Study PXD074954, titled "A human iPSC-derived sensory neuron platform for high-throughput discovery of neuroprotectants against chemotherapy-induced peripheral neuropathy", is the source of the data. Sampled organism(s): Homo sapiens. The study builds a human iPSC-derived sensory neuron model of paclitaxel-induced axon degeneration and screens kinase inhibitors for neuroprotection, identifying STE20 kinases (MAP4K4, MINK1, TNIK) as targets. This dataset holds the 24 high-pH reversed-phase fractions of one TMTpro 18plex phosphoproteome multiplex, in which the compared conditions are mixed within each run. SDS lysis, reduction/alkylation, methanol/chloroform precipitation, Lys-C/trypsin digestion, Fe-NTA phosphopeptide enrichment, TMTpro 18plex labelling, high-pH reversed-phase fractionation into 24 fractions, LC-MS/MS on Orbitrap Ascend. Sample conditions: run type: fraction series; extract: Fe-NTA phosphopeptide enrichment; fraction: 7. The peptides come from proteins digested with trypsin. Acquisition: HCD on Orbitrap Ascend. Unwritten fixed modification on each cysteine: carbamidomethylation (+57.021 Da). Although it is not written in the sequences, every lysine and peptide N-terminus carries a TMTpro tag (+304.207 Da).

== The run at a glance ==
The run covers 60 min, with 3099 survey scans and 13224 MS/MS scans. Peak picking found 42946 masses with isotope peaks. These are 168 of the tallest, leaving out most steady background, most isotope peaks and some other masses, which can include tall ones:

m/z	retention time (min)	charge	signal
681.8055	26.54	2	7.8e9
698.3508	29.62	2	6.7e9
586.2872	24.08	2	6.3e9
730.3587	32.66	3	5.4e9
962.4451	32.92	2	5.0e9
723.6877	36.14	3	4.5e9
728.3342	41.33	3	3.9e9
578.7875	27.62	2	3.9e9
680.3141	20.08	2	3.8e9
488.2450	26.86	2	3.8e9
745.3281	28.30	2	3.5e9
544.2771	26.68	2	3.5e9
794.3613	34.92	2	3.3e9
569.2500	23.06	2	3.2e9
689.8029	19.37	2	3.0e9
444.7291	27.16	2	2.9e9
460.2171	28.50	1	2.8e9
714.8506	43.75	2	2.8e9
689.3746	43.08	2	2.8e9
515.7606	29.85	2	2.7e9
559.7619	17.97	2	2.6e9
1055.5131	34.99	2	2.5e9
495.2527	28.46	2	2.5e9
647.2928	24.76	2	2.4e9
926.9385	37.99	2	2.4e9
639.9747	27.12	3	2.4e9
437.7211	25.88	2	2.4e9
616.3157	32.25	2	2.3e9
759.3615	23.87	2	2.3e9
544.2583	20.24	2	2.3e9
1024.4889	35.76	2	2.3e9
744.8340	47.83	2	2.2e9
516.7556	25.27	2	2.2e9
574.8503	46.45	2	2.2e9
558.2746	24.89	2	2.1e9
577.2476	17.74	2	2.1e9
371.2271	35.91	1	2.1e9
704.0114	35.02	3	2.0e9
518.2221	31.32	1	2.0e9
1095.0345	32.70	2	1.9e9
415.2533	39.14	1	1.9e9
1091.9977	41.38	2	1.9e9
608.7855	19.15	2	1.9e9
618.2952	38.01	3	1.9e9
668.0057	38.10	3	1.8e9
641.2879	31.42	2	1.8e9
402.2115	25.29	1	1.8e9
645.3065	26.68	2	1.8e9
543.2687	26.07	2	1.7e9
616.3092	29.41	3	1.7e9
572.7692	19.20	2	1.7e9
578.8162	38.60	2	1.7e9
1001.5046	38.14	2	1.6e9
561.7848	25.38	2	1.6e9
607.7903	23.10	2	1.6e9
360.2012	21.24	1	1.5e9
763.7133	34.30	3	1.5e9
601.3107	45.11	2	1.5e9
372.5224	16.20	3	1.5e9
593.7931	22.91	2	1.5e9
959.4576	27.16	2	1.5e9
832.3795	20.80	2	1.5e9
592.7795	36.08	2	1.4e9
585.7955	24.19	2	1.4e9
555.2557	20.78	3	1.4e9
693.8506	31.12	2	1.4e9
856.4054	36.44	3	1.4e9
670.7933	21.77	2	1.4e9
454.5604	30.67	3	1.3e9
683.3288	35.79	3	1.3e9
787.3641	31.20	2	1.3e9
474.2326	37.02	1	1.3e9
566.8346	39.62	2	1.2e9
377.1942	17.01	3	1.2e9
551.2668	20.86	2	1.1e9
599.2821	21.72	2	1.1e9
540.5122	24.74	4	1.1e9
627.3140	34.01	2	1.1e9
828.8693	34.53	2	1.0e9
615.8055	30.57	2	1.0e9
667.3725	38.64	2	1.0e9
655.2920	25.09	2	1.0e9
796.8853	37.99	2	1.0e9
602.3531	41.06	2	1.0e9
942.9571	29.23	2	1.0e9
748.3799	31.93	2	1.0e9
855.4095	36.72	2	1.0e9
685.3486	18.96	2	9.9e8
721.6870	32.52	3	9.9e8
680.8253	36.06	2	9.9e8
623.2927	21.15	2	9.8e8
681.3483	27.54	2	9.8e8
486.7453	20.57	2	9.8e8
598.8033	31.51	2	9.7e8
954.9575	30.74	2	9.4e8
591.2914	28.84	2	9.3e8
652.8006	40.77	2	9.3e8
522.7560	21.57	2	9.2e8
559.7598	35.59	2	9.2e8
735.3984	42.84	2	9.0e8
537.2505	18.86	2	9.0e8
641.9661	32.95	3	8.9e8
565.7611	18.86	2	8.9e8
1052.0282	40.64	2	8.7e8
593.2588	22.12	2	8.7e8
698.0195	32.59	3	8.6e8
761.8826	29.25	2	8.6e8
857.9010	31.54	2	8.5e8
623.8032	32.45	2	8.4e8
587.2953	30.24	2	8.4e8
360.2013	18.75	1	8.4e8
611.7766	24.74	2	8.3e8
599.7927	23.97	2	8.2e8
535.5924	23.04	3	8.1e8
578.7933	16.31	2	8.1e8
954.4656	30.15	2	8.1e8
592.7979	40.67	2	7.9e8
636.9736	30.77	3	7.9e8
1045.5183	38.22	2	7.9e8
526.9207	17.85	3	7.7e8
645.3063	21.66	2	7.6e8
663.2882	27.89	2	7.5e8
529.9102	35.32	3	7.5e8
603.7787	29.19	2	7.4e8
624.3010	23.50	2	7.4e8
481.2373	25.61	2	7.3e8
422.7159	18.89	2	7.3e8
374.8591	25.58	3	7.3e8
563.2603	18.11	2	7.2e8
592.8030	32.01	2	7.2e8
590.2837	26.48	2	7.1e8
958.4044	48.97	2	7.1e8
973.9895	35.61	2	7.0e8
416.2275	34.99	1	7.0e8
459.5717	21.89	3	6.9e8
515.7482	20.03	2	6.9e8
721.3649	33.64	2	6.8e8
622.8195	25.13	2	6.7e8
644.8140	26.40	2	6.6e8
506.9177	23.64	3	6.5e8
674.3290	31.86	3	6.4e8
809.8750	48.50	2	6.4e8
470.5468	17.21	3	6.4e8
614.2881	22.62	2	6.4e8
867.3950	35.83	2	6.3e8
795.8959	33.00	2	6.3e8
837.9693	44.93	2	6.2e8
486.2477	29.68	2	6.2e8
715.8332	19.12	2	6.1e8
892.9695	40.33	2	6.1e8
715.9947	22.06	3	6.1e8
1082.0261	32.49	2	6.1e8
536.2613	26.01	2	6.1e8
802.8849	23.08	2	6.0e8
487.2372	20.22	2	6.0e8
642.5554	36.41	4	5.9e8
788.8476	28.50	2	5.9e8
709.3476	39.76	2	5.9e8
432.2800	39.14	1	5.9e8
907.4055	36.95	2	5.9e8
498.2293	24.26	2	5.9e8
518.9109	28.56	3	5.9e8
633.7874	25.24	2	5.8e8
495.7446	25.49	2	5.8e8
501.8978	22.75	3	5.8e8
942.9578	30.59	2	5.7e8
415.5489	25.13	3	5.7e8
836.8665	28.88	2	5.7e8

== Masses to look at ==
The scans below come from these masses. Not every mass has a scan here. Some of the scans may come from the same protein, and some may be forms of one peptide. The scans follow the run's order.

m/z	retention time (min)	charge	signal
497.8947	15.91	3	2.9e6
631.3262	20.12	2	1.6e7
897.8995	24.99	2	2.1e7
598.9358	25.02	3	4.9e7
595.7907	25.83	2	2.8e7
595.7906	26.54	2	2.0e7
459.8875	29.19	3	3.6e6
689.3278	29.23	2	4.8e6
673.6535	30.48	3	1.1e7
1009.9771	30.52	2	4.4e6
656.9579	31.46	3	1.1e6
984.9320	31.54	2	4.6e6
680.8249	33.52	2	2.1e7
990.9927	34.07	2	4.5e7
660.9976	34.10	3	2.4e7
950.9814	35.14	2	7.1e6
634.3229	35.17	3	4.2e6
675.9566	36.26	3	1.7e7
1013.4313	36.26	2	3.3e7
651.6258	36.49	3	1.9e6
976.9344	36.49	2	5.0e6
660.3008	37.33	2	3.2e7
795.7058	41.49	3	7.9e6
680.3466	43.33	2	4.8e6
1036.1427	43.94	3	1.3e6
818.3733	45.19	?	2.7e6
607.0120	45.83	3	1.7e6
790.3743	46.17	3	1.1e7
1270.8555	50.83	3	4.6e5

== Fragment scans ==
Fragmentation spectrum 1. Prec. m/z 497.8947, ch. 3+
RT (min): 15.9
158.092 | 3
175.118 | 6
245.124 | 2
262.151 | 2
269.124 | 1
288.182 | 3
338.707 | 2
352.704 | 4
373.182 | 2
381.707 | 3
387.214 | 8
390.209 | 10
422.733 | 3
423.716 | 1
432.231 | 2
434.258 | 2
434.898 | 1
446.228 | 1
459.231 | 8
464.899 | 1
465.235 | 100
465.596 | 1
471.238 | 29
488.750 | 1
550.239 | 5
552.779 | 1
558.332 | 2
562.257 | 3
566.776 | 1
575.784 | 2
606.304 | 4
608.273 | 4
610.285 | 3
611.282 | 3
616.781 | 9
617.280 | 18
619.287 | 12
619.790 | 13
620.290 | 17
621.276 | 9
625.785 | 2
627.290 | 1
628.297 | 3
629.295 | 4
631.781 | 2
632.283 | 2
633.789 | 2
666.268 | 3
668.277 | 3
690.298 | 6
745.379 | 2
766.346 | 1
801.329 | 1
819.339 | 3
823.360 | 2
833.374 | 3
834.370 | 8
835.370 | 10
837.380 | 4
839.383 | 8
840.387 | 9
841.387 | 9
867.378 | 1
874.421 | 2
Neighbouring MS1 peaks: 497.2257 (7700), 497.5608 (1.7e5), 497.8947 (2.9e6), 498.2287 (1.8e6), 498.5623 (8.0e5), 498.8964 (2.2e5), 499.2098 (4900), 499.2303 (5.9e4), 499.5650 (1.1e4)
Peptide call: NRES[Phospho]ACQSR (99%)
From: Cyclic AMP-dependent transcription factor ATF-6 alpha (ATF6, P18850) (or a close relative)
Labelled peaks: y1 = 175.118, y2 = 262.151, y3 = 390.209, y4 = 550.239, y5 = 621.276, b2++ = 288.182, b3++ = 352.704, y1-NH3 = 158.092, y2-NH3 = 245.124, y3-NH3 = 373.182, y6-H3PO4 = 690.298, y7-H3PO4 = 819.339, b2-NH3 = 558.332, b4-H3PO4++ = 387.214, b5-H3PO4++ = 422.733, b7-H3PO4++ = 566.776, prec-H3PO4+++ = 465.235

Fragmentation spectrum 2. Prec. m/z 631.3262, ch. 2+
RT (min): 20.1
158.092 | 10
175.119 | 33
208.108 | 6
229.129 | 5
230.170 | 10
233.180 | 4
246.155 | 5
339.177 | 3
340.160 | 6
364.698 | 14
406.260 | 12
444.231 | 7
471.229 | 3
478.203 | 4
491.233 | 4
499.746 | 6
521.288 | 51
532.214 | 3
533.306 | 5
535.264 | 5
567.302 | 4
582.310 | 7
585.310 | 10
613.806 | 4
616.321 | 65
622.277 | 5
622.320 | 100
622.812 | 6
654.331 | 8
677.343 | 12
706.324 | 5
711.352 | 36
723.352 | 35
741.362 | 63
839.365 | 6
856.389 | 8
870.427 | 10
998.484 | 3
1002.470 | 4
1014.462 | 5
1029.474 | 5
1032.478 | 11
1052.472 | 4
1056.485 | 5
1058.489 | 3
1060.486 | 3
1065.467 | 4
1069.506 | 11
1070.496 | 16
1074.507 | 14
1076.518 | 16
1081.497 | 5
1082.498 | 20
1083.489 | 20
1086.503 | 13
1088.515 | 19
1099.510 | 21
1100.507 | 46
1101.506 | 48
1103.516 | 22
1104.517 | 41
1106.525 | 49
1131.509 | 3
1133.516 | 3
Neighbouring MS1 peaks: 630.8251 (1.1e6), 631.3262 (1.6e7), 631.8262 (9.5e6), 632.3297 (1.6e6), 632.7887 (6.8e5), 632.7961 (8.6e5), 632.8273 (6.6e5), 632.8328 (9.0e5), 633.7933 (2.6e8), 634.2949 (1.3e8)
Peptide call: TDSS[Dehydrated]PNQAR (80%); or TDS[Dehydrated]SPNQAR (10%)
From: Polypyrimidine tract-binding protein 1 (PTBP1, P26599)
Labelled peaks, taking the likeliest candidate: y1 = 175.119, y2 = 246.155, y5 = 585.310, y6 = 654.331, y7 = 741.362, y8 = 856.389, b1 = 406.260, b2 = 521.288, b4 = 677.343, y1-NH3 = 158.092, y2-NH3 = 229.129, y4-NH3 = 471.229, y7-H2O = 723.352, y8-NH3 = 839.365, b6-H2O = 870.427, b7-H2O = 998.484, b8-NH3 = 1070.496, prec-H2O++ = 622.320, prec-NH3++ = 622.812, int(PNQ) = 340.160

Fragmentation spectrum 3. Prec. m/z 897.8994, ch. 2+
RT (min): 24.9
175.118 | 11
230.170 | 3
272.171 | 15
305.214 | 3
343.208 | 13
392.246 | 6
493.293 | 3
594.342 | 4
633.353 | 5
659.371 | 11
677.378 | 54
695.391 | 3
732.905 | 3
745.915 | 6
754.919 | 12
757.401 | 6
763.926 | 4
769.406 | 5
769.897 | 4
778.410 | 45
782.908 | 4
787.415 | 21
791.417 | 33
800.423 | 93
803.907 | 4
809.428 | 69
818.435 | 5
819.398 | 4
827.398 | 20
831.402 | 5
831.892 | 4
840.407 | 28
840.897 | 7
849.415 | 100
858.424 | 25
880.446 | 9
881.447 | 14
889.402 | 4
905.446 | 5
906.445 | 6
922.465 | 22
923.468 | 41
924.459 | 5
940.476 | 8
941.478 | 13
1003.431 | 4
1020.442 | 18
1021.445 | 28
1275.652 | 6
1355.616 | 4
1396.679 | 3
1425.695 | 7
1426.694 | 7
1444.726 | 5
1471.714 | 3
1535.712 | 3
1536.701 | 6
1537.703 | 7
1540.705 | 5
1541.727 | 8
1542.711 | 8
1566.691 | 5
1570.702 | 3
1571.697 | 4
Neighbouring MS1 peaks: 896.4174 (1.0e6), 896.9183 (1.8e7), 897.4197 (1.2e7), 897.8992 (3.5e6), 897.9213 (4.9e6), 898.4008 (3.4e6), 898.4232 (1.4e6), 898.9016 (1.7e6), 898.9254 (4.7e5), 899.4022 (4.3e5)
Peptide call: STTT[Phospho]PPRCS[Phospho]PAR (98%)
From: Helicase SRCAP (SRCAP, Q6ZRS2)
Labelled peaks: y1 = 175.118, y3 = 343.208, y8 = 1020.442, b1 = 392.246, b2 = 493.293, b3 = 594.342, y8-H3PO4 = 922.465, b4-H3PO4 = 677.378, tag ion = 305.214

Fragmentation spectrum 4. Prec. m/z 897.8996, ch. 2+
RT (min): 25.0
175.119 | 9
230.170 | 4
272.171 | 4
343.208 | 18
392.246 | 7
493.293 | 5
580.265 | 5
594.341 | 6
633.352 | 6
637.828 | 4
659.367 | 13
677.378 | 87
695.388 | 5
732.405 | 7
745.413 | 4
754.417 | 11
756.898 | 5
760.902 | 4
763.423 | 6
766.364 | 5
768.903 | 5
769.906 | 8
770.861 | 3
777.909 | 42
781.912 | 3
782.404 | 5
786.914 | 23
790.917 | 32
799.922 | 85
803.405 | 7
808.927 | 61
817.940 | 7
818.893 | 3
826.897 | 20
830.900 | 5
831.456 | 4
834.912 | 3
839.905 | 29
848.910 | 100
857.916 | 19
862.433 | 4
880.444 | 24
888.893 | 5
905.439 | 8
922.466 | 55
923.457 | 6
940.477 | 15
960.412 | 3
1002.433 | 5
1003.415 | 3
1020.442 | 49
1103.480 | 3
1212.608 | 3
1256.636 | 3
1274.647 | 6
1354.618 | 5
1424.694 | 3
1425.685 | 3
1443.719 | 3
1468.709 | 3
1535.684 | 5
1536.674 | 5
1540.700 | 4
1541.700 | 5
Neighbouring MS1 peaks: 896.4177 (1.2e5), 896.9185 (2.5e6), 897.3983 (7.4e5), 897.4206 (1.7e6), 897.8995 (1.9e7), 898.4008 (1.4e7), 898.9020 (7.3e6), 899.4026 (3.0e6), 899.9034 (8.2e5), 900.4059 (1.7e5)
The same precursor as scan 3 and at about the same time. Recurring here: scan 3's b1, b2, b3, y1, y3 and y8.
Peptide call: STTT[Phospho]PPRCS[Phospho]PAR (99%)
From: Helicase SRCAP (SRCAP, Q6ZRS2)
Labelled peaks: y1 = 175.119, y3 = 343.208, y8 = 1020.442, b1 = 392.246, b2 = 493.293, b3 = 594.341, y8-H3PO4 = 922.466, y8-H2O = 1002.433, y8-NH3 = 1003.415, y9-H3PO4 = 1103.480, b4-H3PO4 = 677.378, b9-H3PO4 = 1354.618, prec-H3PO4++ = 848.910, prec-H2O++ = 888.893

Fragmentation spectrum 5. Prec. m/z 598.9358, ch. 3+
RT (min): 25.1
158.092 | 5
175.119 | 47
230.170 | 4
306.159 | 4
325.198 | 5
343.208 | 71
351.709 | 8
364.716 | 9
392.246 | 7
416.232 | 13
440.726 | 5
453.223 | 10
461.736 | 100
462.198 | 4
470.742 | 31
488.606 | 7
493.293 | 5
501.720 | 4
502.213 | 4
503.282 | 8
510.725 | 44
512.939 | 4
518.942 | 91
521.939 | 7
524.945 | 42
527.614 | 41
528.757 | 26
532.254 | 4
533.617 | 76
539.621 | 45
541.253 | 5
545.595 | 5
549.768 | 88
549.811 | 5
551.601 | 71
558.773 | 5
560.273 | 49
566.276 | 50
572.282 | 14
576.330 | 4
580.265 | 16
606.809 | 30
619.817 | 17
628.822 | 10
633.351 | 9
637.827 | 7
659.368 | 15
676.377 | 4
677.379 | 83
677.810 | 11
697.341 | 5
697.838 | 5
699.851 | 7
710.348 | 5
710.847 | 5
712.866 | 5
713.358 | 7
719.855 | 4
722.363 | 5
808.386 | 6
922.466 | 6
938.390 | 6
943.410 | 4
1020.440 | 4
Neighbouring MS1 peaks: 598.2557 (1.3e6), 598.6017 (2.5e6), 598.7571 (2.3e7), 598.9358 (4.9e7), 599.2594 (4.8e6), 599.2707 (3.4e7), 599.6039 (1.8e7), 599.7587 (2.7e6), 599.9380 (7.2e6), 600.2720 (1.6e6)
The same neutral mass as scan 4, in a different charge state and at about the same time. The peaks in common include scan 4's b1, b2, y1, y3 and y8.
Peptide call: STTT[Phospho]PPRCS[Phospho]PAR (80%); or STT[Phospho]TPPRCS[Phospho]PAR (15%)
From: Helicase SRCAP (SRCAP, Q6ZRS2)
Labelled peaks, taking the likeliest candidate: y1 = 175.119, y3 = 343.208, y7++ = 462.198, y8 = 1020.440, y8++ = 510.725, b1 = 392.246, b2 = 493.293, y1-NH3 = 158.092, y3-H2O = 325.198, y8-H3PO4 = 922.466, y8-H3PO4++ = 461.736, y8-H2O++ = 501.720, y8-NH3++ = 502.213, b3-H2O = 576.330, b4-H3PO4 = 677.379, b9-H3PO4++ = 677.810, prec-H3PO4+++ = 566.276

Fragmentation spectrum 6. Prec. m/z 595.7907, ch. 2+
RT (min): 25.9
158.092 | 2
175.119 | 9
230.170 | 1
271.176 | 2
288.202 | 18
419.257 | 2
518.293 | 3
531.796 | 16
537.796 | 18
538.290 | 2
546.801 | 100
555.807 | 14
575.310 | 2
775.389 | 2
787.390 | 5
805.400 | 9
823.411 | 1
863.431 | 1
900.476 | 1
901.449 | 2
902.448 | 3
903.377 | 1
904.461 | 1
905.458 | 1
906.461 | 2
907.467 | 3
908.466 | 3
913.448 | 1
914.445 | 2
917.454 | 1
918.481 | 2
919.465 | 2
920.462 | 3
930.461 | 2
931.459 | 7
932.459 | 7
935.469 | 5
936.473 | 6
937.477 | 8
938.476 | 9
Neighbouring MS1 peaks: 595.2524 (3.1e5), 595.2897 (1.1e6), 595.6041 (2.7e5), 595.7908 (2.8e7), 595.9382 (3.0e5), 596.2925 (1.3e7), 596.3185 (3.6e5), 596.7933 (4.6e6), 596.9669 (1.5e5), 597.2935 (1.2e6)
Peptide call: NSS[Phospho]TEIR (50%); or NS[Phospho]STEIR (45%)
From: LIM domain and actin-binding protein 1 (LIMA1, Q9UHB6)
Labelled peaks, taking the likeliest candidate: y1 = 175.119, y2 = 288.202, y4 = 518.293, b1 = 419.257, b5 = 903.377, y1-NH3 = 158.092, y2-NH3 = 271.176, b3-H3PO4 = 575.310, b5-H3PO4 = 805.400, b6-H3PO4 = 918.481, prec-H3PO4++ = 546.801

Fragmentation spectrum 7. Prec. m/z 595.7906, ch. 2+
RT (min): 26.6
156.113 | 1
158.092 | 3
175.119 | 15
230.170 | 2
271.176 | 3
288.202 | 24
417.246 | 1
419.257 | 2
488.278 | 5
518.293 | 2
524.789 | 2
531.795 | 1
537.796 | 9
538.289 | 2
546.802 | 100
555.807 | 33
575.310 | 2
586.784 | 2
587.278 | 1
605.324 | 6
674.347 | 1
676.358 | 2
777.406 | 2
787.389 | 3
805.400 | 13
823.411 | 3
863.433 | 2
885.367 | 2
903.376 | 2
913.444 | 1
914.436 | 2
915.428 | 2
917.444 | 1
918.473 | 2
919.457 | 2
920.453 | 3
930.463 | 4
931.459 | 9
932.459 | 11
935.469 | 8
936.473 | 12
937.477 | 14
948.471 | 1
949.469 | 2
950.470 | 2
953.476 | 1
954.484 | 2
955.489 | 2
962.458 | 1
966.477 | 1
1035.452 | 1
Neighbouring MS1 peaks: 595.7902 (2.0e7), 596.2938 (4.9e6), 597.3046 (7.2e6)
Peptide call: NS[Phospho]STEIR (99%)
From: LIM domain and actin-binding protein 1 (LIMA1, Q9UHB6)
Labelled peaks: y1 = 175.119, y2 = 288.202, y3 = 417.246, y4 = 518.293, y5 = 605.324, b1 = 419.257, b5 = 903.376, y1-NH3 = 158.092, y2-NH3 = 271.176, y6-H3PO4 = 674.347, b2-H3PO4 = 488.278, b3-H3PO4 = 575.310, b4-H3PO4 = 676.358, b5-H3PO4 = 805.400, b5-H2O = 885.367, prec-H3PO4++ = 546.802, prec-H2O++ = 586.784, prec-NH3++ = 587.278

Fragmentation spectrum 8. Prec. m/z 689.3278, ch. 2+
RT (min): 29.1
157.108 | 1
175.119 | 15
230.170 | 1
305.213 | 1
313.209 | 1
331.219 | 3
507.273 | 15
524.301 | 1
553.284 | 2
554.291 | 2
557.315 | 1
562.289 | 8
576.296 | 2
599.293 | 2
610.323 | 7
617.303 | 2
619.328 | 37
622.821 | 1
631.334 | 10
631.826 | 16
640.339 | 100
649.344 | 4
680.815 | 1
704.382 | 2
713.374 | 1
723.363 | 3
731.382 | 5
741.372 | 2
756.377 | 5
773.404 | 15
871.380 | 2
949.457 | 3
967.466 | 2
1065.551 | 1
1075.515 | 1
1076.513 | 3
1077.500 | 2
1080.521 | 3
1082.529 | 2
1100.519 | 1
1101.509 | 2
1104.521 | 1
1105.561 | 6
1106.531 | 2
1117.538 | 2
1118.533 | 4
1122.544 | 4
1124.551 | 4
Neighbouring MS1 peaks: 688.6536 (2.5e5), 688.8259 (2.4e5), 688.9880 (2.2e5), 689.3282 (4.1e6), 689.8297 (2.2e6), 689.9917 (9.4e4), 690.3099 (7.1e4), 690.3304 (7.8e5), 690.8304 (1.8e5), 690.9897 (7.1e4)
Peptide call: SDS[Phospho]FPERR (99%)
From: Negative elongation factor E (NELFE, P18615)
Labelled peaks: y1 = 175.119, y2 = 331.219, y4 = 557.315, y5 = 704.382, y6 = 871.380, b2 = 507.273, y1-H2O = 157.108, y2-H2O = 313.209, y6-H3PO4 = 773.404, b3-H3PO4 = 576.296, b4-H3PO4 = 723.363, b6-H3PO4 = 949.457, b7-H3PO4 = 1105.561, b7-H3PO4++ = 553.284, prec-H3PO4++ = 640.339, prec-NH3++ = 680.815, tag ion = 305.213

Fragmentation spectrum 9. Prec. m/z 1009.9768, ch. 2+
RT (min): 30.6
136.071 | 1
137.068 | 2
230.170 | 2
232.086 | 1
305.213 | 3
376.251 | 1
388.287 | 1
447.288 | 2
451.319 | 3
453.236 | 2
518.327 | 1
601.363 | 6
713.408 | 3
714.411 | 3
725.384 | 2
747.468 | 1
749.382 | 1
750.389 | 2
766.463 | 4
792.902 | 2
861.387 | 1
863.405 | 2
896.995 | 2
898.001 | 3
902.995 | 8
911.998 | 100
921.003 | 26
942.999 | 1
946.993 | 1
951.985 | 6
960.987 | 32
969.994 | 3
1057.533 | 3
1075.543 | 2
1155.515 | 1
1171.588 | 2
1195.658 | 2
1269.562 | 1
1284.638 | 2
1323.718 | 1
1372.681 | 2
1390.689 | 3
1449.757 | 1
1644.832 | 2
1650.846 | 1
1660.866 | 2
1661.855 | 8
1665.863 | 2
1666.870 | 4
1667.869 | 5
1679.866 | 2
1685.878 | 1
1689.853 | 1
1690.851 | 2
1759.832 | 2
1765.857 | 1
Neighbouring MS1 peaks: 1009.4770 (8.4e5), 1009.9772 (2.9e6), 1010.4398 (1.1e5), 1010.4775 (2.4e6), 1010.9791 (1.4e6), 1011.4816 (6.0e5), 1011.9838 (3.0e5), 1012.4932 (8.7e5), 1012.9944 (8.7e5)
Peptide call: S[Phospho]GS[Phospho]QGRTDSVEK (90%)
From: Pre-mRNA-splicing factor 38B (PRPF38B, Q5VTL8)
Labelled peaks: y1 = 451.319, y4 = 766.463, y8 = 1195.658, y9 = 1323.718, y11-H3PO4 = 1449.757, y11-H3PO4++ = 725.384, b8-H3PO4 = 1155.515, prec-H3PO4++ = 960.987, tag ion = 305.213

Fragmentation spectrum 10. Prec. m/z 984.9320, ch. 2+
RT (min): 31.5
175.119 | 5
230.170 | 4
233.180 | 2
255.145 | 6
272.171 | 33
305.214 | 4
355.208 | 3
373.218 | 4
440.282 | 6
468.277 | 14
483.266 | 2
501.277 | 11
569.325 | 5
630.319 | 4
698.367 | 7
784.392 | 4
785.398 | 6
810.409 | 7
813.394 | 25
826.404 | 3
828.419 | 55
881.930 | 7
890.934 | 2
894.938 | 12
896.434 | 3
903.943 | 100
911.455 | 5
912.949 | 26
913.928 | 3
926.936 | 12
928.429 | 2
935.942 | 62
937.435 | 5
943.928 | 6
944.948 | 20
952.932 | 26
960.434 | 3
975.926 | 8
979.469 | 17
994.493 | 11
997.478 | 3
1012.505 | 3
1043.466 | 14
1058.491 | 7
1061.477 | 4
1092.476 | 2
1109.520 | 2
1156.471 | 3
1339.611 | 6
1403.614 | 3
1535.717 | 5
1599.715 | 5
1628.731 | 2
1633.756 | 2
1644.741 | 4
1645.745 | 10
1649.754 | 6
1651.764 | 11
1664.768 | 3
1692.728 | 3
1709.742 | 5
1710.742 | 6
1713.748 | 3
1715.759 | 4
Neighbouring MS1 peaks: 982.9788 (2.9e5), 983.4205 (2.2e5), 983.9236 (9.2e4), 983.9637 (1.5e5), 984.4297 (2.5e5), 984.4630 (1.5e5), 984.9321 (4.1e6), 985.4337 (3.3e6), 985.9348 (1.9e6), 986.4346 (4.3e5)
Peptide call: YTEDM[Oxidation]T[Phospho]PTEQTPR (90%); or YTEDM[Oxidation]TPT[Phospho]EQTPR (10%)
From: Prickle-like protein 2 (PRICKLE2, Q7Z3G6)
Labelled peaks, taking the likeliest candidate: y1 = 175.119, y2 = 272.171, y3 = 373.218, y4 = 501.277, y5 = 630.319, y7 = 828.419, y9 = 1156.471, b1 = 468.277, b2 = 569.325, b3 = 698.367, b4 = 813.394, b5 = 960.434, y2-NH3 = 255.145, y3-H2O = 355.208, y4-H2O = 483.266, y7-H2O = 810.409, y8-H3PO4 = 911.455, y9-H3PO4 = 1058.491, y9-CH4SO = 1092.476, y12-H3PO4 = 1403.614, b5-CH4SO = 896.434, b6-H3PO4 = 1043.466, b11-H3PO4 = 1599.715, a1 = 440.282, a4 = 785.398, prec-H3PO4++ = 935.942, prec-CH4SO++ = 952.932, prec-H2O++ = 975.926, tag ion = 305.214

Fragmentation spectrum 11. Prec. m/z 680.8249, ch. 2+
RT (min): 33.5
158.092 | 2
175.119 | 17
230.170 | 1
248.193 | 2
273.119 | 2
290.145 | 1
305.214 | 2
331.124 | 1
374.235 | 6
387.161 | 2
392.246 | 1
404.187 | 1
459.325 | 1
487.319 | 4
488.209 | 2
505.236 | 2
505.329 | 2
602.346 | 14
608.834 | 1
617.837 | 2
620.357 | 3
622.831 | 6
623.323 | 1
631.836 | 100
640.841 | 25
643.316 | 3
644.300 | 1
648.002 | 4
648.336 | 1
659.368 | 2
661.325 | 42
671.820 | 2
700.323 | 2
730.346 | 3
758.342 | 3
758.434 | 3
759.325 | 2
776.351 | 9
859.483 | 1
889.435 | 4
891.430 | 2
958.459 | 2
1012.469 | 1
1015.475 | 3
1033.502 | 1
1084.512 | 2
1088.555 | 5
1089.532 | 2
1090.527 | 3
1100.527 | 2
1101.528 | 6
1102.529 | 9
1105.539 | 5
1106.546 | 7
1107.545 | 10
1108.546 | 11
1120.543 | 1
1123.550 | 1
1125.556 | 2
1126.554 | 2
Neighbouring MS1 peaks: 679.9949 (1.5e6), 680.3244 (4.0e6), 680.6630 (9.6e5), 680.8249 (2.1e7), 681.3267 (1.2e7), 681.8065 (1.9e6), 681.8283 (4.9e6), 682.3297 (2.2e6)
Peptide call: S[Phospho]LDGVTNDR (99%)
From: 7-dehydrocholesterol reductase (DHCR7, Q9UBM7)
Labelled peaks: y1 = 175.119, y2 = 290.145, y3 = 404.187, y4 = 505.236, y6 = 661.325, y7 = 776.351, y8 = 889.435, b3 = 700.323, y1-NH3 = 158.092, y2-NH3 = 273.119, y3-NH3 = 387.161, y4-NH3 = 488.209, y6-H2O = 643.316, y6-NH3 = 644.300, y7-H2O = 758.342, y7-NH3 = 759.325, b2-H3PO4 = 487.319, b3-H3PO4 = 602.346, b4-H3PO4 = 659.368, b5-H3PO4 = 758.434, b6-H3PO4 = 859.483, b8-H3PO4 = 1088.555, prec-H3PO4++ = 631.836, prec-H2O++ = 671.820, int(TND) = 331.124, tag ion = 305.214

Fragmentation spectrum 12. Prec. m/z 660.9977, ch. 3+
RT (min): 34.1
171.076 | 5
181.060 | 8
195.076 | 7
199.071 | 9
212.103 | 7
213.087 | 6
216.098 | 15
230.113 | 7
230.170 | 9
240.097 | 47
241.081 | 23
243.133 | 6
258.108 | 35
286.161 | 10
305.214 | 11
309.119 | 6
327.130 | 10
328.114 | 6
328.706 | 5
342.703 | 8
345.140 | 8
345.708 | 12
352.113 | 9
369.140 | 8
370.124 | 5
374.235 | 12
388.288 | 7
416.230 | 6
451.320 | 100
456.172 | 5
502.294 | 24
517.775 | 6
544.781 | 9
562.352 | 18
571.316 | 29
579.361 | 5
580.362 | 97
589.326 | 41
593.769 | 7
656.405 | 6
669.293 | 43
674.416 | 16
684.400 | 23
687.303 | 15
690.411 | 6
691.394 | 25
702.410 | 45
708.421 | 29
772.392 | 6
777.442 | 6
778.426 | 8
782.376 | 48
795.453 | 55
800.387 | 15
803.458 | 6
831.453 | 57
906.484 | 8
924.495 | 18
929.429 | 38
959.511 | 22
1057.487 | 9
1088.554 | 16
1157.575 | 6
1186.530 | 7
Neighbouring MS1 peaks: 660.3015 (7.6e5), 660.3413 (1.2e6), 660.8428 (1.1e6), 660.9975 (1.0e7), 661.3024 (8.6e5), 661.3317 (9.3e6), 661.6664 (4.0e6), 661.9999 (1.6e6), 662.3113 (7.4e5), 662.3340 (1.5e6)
Peptide call: S[Phospho]QSIEQESQEK (99%)
From: Pre-mRNA-splicing factor 38B (PRPF38B, Q5VTL8)
Labelled peaks: y1 = 451.320, y2 = 580.362, y3 = 708.421, y4 = 795.453, y5 = 924.495, b3 = 687.303, b4 = 800.387, b5 = 929.429, b6 = 1057.487, b7 = 1186.530, y2-H2O = 562.352, y3-H2O = 690.411, y3-NH3 = 691.394, y3-H2O++ = 345.708, y4-H2O = 777.442, y4-NH3 = 778.426, y5-H2O = 906.484, y6-H2O++ = 517.775, b2-H3PO4 = 502.294, b3-H3PO4 = 589.326, b3-H2O = 669.293, b4-H3PO4 = 702.410, b4-H2O = 782.376, b5-H3PO4 = 831.453, b6-H3PO4 = 959.511, b7-H3PO4 = 1088.554, a4 = 772.392, int(QS) = 216.098, int(EQ-CO) = 230.113, int(EQ-H2O) = 240.097, int(IE) = 243.133, int(EQ) = 258.108, int(QES-H2O) = 327.130, int(QES) = 345.140, tag ion = 305.214

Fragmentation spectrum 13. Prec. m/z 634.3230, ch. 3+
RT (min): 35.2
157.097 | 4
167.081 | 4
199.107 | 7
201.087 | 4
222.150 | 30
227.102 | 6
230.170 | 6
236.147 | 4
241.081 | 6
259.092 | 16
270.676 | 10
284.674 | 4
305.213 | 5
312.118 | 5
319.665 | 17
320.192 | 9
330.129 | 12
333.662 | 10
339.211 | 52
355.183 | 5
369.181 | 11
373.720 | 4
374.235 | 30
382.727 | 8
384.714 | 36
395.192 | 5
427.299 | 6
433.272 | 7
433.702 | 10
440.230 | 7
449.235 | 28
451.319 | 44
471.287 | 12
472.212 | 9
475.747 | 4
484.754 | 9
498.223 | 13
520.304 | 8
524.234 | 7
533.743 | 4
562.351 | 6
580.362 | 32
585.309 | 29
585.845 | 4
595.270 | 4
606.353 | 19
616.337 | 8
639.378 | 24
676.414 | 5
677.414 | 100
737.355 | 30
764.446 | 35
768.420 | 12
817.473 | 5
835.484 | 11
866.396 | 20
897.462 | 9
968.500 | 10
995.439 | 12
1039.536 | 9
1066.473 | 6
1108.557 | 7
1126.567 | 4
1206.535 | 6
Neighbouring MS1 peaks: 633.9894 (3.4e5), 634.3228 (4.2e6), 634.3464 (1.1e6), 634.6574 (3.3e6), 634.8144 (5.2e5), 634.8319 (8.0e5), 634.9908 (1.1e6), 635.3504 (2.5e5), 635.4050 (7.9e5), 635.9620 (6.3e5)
Peptide call: S[Phospho]PPAEEAASPEK (99%)
From: Neurofilament heavy polypeptide (NEFH, P12036)
Labelled peaks: y1 = 451.319, y2 = 580.362, y3 = 677.414, y3++ = 339.211, y4 = 764.446, y4++ = 382.727, y5 = 835.484, b1 = 472.212, b4 = 737.355, b5 = 866.396, b6 = 995.439, b7 = 1066.473, y2-H2O = 562.351, y4-H2O++ = 373.720, y5-H2O = 817.473, b2-H3PO4 = 471.287, b4-H3PO4 = 639.378, b5-H3PO4 = 768.420, b6-H3PO4 = 897.462, b7-H3PO4 = 968.500, b8-H3PO4 = 1039.536, b9-H3PO4 = 1126.567, b9-H2O = 1206.535, int(PE-CO) = 199.107, int(AE) = 201.087, int(PE) = 227.102, int(EE-H2O) = 241.081, int(EE) = 259.092, int(AEE-H2O) = 312.118, int(AEE) = 330.129, int(PPAE) = 395.192, int(PPAEE) = 524.234, int(PPAEEA) = 595.270, tag ion = 305.213

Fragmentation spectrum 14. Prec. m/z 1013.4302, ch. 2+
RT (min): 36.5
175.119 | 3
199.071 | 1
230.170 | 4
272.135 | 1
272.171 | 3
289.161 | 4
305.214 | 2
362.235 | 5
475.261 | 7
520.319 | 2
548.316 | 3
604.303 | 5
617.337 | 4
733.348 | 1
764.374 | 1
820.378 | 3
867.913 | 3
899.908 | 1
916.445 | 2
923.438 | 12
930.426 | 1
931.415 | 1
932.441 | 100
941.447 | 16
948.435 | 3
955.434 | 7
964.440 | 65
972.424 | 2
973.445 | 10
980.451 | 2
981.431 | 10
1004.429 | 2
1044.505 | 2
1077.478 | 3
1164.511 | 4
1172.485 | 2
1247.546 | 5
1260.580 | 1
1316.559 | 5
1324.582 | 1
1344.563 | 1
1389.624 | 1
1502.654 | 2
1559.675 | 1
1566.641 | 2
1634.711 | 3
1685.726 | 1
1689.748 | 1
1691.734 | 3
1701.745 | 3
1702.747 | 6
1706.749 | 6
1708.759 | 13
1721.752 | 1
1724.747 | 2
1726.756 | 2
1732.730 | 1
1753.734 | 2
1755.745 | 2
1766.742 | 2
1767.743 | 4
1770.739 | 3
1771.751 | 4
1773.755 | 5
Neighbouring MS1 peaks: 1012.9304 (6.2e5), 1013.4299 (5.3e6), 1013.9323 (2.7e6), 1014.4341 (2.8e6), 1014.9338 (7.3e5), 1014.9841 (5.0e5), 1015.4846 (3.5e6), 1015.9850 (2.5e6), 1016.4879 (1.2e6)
Peptide call: GWS[Phospho]M[Oxidation]SEQSEESVGGR (99%)
From: LIM domain and actin-binding protein 1 (LIMA1, Q9UHB6)
Labelled peaks: y1 = 175.119, y3 = 289.161, y5 = 475.261, y6 = 604.303, y7 = 733.348, y8 = 820.378, y9 = 948.435, y10 = 1077.478, y11 = 1164.511, b1 = 362.235, b2 = 548.316, y3-NH3 = 272.135, y9-H2O = 930.426, y9-NH3 = 931.415, y12-CH4SO = 1247.546, y14-H3PO4 = 1566.641, b3-H3PO4 = 617.337, b4-H3PO4 = 764.374, b6-H3PO4 = 980.451, b9-H3PO4 = 1324.582, a2 = 520.319, prec-H3PO4++ = 964.440, prec-CH4SO++ = 981.431, prec-H2O++ = 1004.429, tag ion = 305.214

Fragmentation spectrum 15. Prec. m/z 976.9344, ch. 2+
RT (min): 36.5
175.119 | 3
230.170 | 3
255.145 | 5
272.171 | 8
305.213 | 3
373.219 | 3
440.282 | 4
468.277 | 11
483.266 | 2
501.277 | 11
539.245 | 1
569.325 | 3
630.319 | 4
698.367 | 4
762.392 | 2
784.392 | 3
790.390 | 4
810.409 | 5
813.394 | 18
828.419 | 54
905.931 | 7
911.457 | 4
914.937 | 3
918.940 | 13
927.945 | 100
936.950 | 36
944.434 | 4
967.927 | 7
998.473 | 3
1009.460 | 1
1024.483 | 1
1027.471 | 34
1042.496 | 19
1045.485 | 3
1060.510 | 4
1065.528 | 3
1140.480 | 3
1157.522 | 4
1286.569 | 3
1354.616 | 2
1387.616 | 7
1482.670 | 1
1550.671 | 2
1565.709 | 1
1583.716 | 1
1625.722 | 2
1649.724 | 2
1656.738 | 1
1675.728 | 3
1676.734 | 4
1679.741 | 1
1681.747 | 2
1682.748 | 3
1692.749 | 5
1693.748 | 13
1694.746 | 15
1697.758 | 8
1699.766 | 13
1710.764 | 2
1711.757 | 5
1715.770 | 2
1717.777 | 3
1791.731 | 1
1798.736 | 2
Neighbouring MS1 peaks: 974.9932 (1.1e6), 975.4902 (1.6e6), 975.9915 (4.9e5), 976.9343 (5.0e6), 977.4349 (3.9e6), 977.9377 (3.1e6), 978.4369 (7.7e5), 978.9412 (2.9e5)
Against scan 10, this peptide measures about 16.00 Da lighter. The peaks in common include that scan's b3, b4, y1, y2, y3, y4, y5 and y7. Shifted by that mass: scan 10's b5 to 944.434, y9 to 1140.480.
Peptide call: YTEDMT[Phospho]PTEQTPR (95%)
From: Prickle-like protein 2 (PRICKLE2, Q7Z3G6)
Labelled peaks: y1 = 175.119, y2 = 272.171, y3 = 373.219, y4 = 501.277, y5 = 630.319, y7 = 828.419, y9 = 1140.480, b1 = 468.277, b2 = 569.325, b3 = 698.367, b4 = 813.394, b5 = 944.434, y2-NH3 = 255.145, y4-H2O = 483.266, y7-H2O = 810.409, y8-H3PO4 = 911.457, y9-H3PO4 = 1042.496, y10-H3PO4 = 1157.522, y11-H3PO4 = 1286.569, y12-H3PO4 = 1387.616, b6-H3PO4 = 1027.471, b9-H3PO4 = 1354.616, b10-H3PO4 = 1482.670, b11-H3PO4 = 1583.716, a1 = 440.282, prec-H3PO4++ = 927.945, prec-H2O++ = 967.927, tag ion = 305.213

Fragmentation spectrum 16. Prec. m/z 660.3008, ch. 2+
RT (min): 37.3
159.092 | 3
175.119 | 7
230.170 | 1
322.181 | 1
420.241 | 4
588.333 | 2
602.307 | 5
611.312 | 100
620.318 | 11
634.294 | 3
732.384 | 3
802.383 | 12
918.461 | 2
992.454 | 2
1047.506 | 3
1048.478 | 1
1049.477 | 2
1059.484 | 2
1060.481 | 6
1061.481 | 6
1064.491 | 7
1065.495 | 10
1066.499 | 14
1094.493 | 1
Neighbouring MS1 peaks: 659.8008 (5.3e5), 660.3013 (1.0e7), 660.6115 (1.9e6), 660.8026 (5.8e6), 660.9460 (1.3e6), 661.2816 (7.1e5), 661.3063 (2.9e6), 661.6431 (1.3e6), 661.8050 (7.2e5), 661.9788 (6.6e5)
Peptide call: DVS[Phospho]GSWER (95%)
From: Reticulophagy regulator 3 (RETREG3, Q86VR2)
Labelled peaks: y1 = 175.119, y5 = 634.294, b1 = 420.241, y7-H3PO4 = 802.383, b3-H3PO4 = 588.333, b5-H3PO4 = 732.384, b6-H3PO4 = 918.461, b7-H3PO4 = 1047.506, prec-H3PO4++ = 611.312, imm W = 159.092

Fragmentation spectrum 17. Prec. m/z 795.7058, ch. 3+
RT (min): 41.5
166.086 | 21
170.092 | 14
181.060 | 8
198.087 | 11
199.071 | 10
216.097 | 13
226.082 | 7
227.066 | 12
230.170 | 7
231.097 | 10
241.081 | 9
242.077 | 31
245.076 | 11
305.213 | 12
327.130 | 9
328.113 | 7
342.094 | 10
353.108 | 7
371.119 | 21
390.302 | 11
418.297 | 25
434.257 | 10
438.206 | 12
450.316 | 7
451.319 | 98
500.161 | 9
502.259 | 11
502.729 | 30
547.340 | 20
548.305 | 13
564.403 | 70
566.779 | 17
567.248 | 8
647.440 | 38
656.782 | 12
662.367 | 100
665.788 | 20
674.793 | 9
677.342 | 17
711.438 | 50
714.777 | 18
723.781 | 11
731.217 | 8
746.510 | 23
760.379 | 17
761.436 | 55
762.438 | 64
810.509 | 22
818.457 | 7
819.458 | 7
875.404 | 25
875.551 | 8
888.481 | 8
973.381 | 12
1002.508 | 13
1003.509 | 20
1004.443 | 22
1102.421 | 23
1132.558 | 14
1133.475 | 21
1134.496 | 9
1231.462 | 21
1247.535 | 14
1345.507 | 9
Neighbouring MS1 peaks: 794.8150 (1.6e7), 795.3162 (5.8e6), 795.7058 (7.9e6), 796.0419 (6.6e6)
Peptide call: ENET[Phospho]DEENTEVM[Oxidation]IK (99%)
From: Regulator of nonsense transcripts 2 (UPF2, Q9HAU5)
Labelled peaks: y1 = 451.319, y2 = 564.403, y3 = 711.438, y4 = 810.509, b1 = 434.257, b2 = 548.305, b3 = 677.342, b5 = 973.381, b6 = 1102.421, b7 = 1231.462, b8 = 1345.507, y3-CH4SO = 647.440, y4-CH4SO = 746.510, y5-CH4SO = 875.551, b4-H3PO4 = 760.379, b5-H3PO4 = 875.404, b6-H3PO4 = 1004.443, b8-H3PO4 = 1247.535, tag ion = 305.213

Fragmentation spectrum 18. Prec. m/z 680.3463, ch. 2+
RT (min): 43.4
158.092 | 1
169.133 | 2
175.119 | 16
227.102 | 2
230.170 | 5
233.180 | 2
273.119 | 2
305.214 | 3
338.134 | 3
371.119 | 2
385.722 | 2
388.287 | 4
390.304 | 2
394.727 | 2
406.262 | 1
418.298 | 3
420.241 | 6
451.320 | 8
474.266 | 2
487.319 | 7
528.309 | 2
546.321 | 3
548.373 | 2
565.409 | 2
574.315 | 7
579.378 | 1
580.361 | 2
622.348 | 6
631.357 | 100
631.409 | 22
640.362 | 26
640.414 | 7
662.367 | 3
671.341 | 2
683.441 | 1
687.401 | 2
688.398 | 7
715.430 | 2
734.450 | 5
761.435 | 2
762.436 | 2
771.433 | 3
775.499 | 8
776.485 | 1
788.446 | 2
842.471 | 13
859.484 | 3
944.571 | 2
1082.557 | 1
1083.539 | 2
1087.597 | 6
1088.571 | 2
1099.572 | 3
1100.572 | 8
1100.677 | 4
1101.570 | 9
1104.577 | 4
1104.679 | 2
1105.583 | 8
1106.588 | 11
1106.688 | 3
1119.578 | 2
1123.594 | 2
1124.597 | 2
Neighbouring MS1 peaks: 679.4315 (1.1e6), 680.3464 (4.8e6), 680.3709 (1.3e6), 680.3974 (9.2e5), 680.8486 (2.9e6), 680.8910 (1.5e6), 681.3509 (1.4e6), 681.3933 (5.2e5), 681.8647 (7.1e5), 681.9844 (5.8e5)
Peptide call: DAT[Phospho]LTALDR (99%)
From: Trifunctional enzyme subunit alpha, mitochondrial (HADHA, P40939)
Labelled peaks: y1 = 175.119, y4 = 474.266, y6 = 688.398, b1 = 420.241, y1-NH3 = 158.092, y2-NH3 = 273.119, y7-H3PO4 = 771.433, y8-H3PO4 = 842.471, b3-H3PO4 = 574.315, b4-H3PO4 = 687.401, b5-H3PO4 = 788.446, b6-H3PO4 = 859.484, b8-H3PO4 = 1087.597, prec-H3PO4++ = 631.357, prec-H2O++ = 671.341, tag ion = 305.214

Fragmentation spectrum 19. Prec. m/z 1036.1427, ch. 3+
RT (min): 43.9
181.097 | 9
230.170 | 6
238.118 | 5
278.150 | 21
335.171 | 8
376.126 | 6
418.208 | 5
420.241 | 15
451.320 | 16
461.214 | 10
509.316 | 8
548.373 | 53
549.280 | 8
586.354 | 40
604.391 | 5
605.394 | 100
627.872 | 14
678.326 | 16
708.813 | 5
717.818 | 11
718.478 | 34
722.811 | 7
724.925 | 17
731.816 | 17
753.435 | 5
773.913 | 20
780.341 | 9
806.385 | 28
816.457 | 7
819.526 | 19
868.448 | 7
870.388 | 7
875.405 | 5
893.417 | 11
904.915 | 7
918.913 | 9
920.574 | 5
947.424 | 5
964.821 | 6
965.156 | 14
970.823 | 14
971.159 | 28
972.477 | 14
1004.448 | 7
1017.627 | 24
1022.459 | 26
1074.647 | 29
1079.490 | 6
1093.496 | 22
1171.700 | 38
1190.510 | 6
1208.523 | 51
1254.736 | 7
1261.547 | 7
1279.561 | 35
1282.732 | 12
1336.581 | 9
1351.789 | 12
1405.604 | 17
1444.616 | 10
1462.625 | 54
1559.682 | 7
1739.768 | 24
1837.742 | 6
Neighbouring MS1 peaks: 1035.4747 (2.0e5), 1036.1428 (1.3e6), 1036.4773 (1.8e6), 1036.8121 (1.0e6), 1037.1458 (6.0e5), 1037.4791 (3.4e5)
Peptide call: DEEQSEADAGS[Phospho]GPPT[Phospho]PGPTTLGPK (99%)
From: Helicase SRCAP (SRCAP, Q6ZRS2)
Labelled peaks: y1 = 451.320, y2 = 548.373, y3 = 605.394, y4 = 718.478, y5 = 819.526, y6 = 920.574, y7 = 1017.627, y7++ = 509.316, y8 = 1074.647, y9 = 1171.700, y9++ = 586.354, y12++ = 773.913, b1 = 420.241, b2 = 549.280, b3 = 678.326, b4 = 806.385, b5 = 893.417, b6 = 1022.459, b7 = 1093.496, b8 = 1208.523, b9 = 1279.561, b10 = 1336.581, y10-H3PO4 = 1254.736, y10-H3PO4++ = 627.872, y11-H3PO4 = 1351.789, y12-H3PO4++ = 724.925, y13-H3PO4++ = 753.435, b5-H2O = 875.405, b6-H2O = 1004.448, b8-H2O = 1190.510, b9-H2O = 1261.547, b11-H3PO4 = 1405.604, b12-H3PO4 = 1462.625, b13-H3PO4 = 1559.682, b15-H3PO4 = 1837.742, int(PPT[Phospho]) = 376.126

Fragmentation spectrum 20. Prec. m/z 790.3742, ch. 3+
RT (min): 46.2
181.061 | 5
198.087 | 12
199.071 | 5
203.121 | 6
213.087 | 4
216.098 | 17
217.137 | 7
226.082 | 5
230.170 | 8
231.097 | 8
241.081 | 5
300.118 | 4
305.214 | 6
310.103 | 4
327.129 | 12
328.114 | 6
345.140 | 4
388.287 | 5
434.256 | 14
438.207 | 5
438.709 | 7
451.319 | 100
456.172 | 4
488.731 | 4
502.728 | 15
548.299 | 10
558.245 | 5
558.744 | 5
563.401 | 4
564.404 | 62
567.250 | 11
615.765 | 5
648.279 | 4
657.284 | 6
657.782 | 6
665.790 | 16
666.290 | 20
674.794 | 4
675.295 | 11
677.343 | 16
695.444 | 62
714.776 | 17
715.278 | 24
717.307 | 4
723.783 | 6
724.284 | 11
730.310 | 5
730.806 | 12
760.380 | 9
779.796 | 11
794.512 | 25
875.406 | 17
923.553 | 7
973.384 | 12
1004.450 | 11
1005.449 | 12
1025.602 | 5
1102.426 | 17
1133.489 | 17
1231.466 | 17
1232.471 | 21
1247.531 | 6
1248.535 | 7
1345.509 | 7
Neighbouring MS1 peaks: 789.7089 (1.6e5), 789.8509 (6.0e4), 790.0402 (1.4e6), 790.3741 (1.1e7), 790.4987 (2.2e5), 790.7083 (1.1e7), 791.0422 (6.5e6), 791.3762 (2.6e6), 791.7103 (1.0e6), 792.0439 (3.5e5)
Compared with scan 17, this peptide measures about 15.99 Da lighter. The peaks in common include scan 17's b2, b3, b5, b6, b7, b8, y1 and y2. Shifted by that mass: that scan's y3 to 695.444, y4 to 794.512.
Peptide call: ENET[Phospho]DEENTEVMIK (99%)
From: Regulator of nonsense transcripts 2 (UPF2, Q9HAU5)
Labelled peaks: y1 = 451.319, y2 = 564.404, y3 = 695.444, y4 = 794.512, y5 = 923.553, b1 = 434.256, b2 = 548.299, b3 = 677.343, b5 = 973.384, b6 = 1102.426, b7 = 1231.466, b8 = 1345.509, b4-H3PO4 = 760.380, b5-H3PO4 = 875.406, b6-H3PO4 = 1004.450, b7-H3PO4 = 1133.489, b8-H3PO4 = 1247.531, int(NT-H2O) = 198.087, int(TE-H2O) = 213.087, int(NT) = 216.098, int(TE) = 231.097, int(ENT-H2O) = 327.129, int(ENT) = 345.140, tag ion = 305.214, b6-H3PO4 isotope = 1005.449, b7 isotope = 1232.471, b8-H3PO4 isotope = 1248.535

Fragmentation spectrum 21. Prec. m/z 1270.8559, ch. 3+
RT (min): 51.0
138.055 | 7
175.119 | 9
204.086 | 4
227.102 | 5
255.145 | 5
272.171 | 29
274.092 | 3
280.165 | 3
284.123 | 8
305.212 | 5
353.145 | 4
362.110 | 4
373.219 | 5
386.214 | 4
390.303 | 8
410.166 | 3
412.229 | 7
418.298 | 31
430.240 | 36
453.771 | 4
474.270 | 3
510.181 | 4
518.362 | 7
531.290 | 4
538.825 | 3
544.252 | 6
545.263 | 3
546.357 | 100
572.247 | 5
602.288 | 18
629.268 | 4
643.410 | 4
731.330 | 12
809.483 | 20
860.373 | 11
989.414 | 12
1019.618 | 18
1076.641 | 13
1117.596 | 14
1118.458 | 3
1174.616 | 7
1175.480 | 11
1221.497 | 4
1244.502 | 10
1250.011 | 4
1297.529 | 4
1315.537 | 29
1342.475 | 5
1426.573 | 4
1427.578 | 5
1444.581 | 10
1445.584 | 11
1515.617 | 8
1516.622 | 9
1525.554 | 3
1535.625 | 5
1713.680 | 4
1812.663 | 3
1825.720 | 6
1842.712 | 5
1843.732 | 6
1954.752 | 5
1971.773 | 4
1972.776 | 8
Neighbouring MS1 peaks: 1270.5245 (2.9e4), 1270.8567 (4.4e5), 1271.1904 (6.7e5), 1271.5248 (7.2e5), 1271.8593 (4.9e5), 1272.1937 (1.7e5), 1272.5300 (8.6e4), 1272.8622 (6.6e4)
Peptide call: LQPPS[Phospho]PLGPEGS[Phospho]VEESEAEAS[Phospho]GEEEEGDGTPR (50%); or LQPPS[Phospho]PLGPEGSVEES[Phospho]EAEAS[Phospho]GEEEEGDGTPR (45%)
From: Helicase SRCAP (SRCAP, Q6ZRS2)
Labelled peaks, taking the likeliest candidate: y1 = 175.119, y2 = 272.171, y3 = 373.219, y4 = 430.240, y5 = 545.263, y6 = 602.288, y7 = 731.330, y8 = 860.373, y9 = 989.414, y10 = 1118.458, y11 = 1175.480, y12 = 1342.475, b1 = 418.298, b2 = 546.357, b3 = 643.410, b7 = 1117.596, b8 = 1174.616, y2-NH3 = 255.145, y4-H2O = 412.229, y12-H3PO4 = 1244.502, y13-H3PO4 = 1315.537, y14-H3PO4 = 1444.581, y15-H3PO4 = 1515.617, b5-H3PO4 = 809.483, b7-H3PO4 = 1019.618, b8-H3PO4 = 1076.641, a1 = 390.303, a2 = 518.362, int(PE) = 227.102, int(GPE) = 284.123, int(PPS[Phospho]) = 362.110, int(PPS[Phospho]PL) = 572.247, int(PPS[Phospho]PLG) = 629.268, tag ion = 305.212, y14-H3PO4 isotope = 1445.584, y15-H3PO4 isotope = 1516.622

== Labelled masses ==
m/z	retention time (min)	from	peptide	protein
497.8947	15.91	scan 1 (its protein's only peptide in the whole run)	NRES[Phospho]ACQSR	ATF6 (or a close relative) (rests on one peptide)
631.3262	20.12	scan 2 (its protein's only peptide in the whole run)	TDSS[Dehydrated]PNQAR (site uncertain)	PTBP1 (rests on one peptide)
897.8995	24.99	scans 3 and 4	STTT[Phospho]PPRCS[Phospho]PAR	SRCAP
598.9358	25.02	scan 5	STTT[Phospho]PPRCS[Phospho]PAR (site uncertain)	SRCAP
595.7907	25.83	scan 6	NSS[Phospho]TEIR (site uncertain)	LIMA1
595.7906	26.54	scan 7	NS[Phospho]STEIR	LIMA1
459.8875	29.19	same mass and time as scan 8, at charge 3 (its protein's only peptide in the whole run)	SDS[Phospho]FPERR	NELFE (rests on one peptide)
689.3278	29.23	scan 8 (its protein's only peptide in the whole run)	SDS[Phospho]FPERR	NELFE (rests on one peptide)
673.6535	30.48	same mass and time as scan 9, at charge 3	S[Phospho]GS[Phospho]QGRTDSVEK	PRPF38B
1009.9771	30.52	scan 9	S[Phospho]GS[Phospho]QGRTDSVEK	PRPF38B
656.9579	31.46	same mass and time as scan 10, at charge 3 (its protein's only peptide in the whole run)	YTEDM[Oxidation]T[Phospho]PTEQTPR (site uncertain)	PRICKLE2 (rests on one peptide)
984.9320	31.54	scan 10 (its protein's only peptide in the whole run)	YTEDM[Oxidation]T[Phospho]PTEQTPR (site uncertain)	PRICKLE2 (rests on one peptide)
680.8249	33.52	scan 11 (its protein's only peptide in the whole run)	S[Phospho]LDGVTNDR	DHCR7 (rests on one peptide)
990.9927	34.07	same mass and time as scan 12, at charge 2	S[Phospho]QSIEQESQEK	PRPF38B
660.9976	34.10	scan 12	S[Phospho]QSIEQESQEK	PRPF38B
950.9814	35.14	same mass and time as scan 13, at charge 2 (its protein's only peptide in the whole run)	S[Phospho]PPAEEAASPEK	NEFH (rests on one peptide)
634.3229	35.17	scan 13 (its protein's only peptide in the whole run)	S[Phospho]PPAEEAASPEK	NEFH (rests on one peptide)
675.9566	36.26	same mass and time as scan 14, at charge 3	GWS[Phospho]M[Oxidation]SEQSEESVGGR	LIMA1
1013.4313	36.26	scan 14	GWS[Phospho]M[Oxidation]SEQSEESVGGR	LIMA1
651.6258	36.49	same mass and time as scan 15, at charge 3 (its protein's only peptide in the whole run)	YTEDMT[Phospho]PTEQTPR	PRICKLE2 (rests on one peptide)
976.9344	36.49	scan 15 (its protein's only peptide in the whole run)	YTEDMT[Phospho]PTEQTPR	PRICKLE2 (rests on one peptide)
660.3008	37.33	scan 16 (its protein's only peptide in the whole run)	DVS[Phospho]GSWER	RETREG3 (rests on one peptide)
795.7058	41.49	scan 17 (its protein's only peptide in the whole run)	ENET[Phospho]DEENTEVM[Oxidation]IK	UPF2 (rests on one peptide)
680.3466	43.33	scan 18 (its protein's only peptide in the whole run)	DAT[Phospho]LTALDR	HADHA (rests on one peptide)
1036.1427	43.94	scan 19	DEEQSEADAGS[Phospho]GPPT[Phospho]PGPTTLGPK	SRCAP
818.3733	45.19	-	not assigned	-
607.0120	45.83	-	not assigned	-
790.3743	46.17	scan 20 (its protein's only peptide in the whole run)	ENET[Phospho]DEENTEVMIK	UPF2 (rests on one peptide)
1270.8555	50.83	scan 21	LQPPS[Phospho]PLGPEGS[Phospho]VEESEAEAS[Phospho]GEEEEGDGTPR (site uncertain)	SRCAP

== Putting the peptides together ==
- Scans 3, 4, 5, 19 and 21: 3 peptides of Helicase SRCAP (SRCAP, Q6ZRS2). These scans cover residues 558-581, 2422-2433 and 3157-3188 of its 3230 residues.
- Scans 6, 7 and 14: 2 peptides of LIM domain and actin-binding protein 1 (LIMA1, Q9UHB6). These scans cover residues 92-98 and 615-629 of its 759 residues.
- Scans 9 and 12: 2 peptides of Pre-mRNA-splicing factor 38B (PRPF38B, Q5VTL8). These scans cover residues 473-484 and 527-537 of its 546 residues.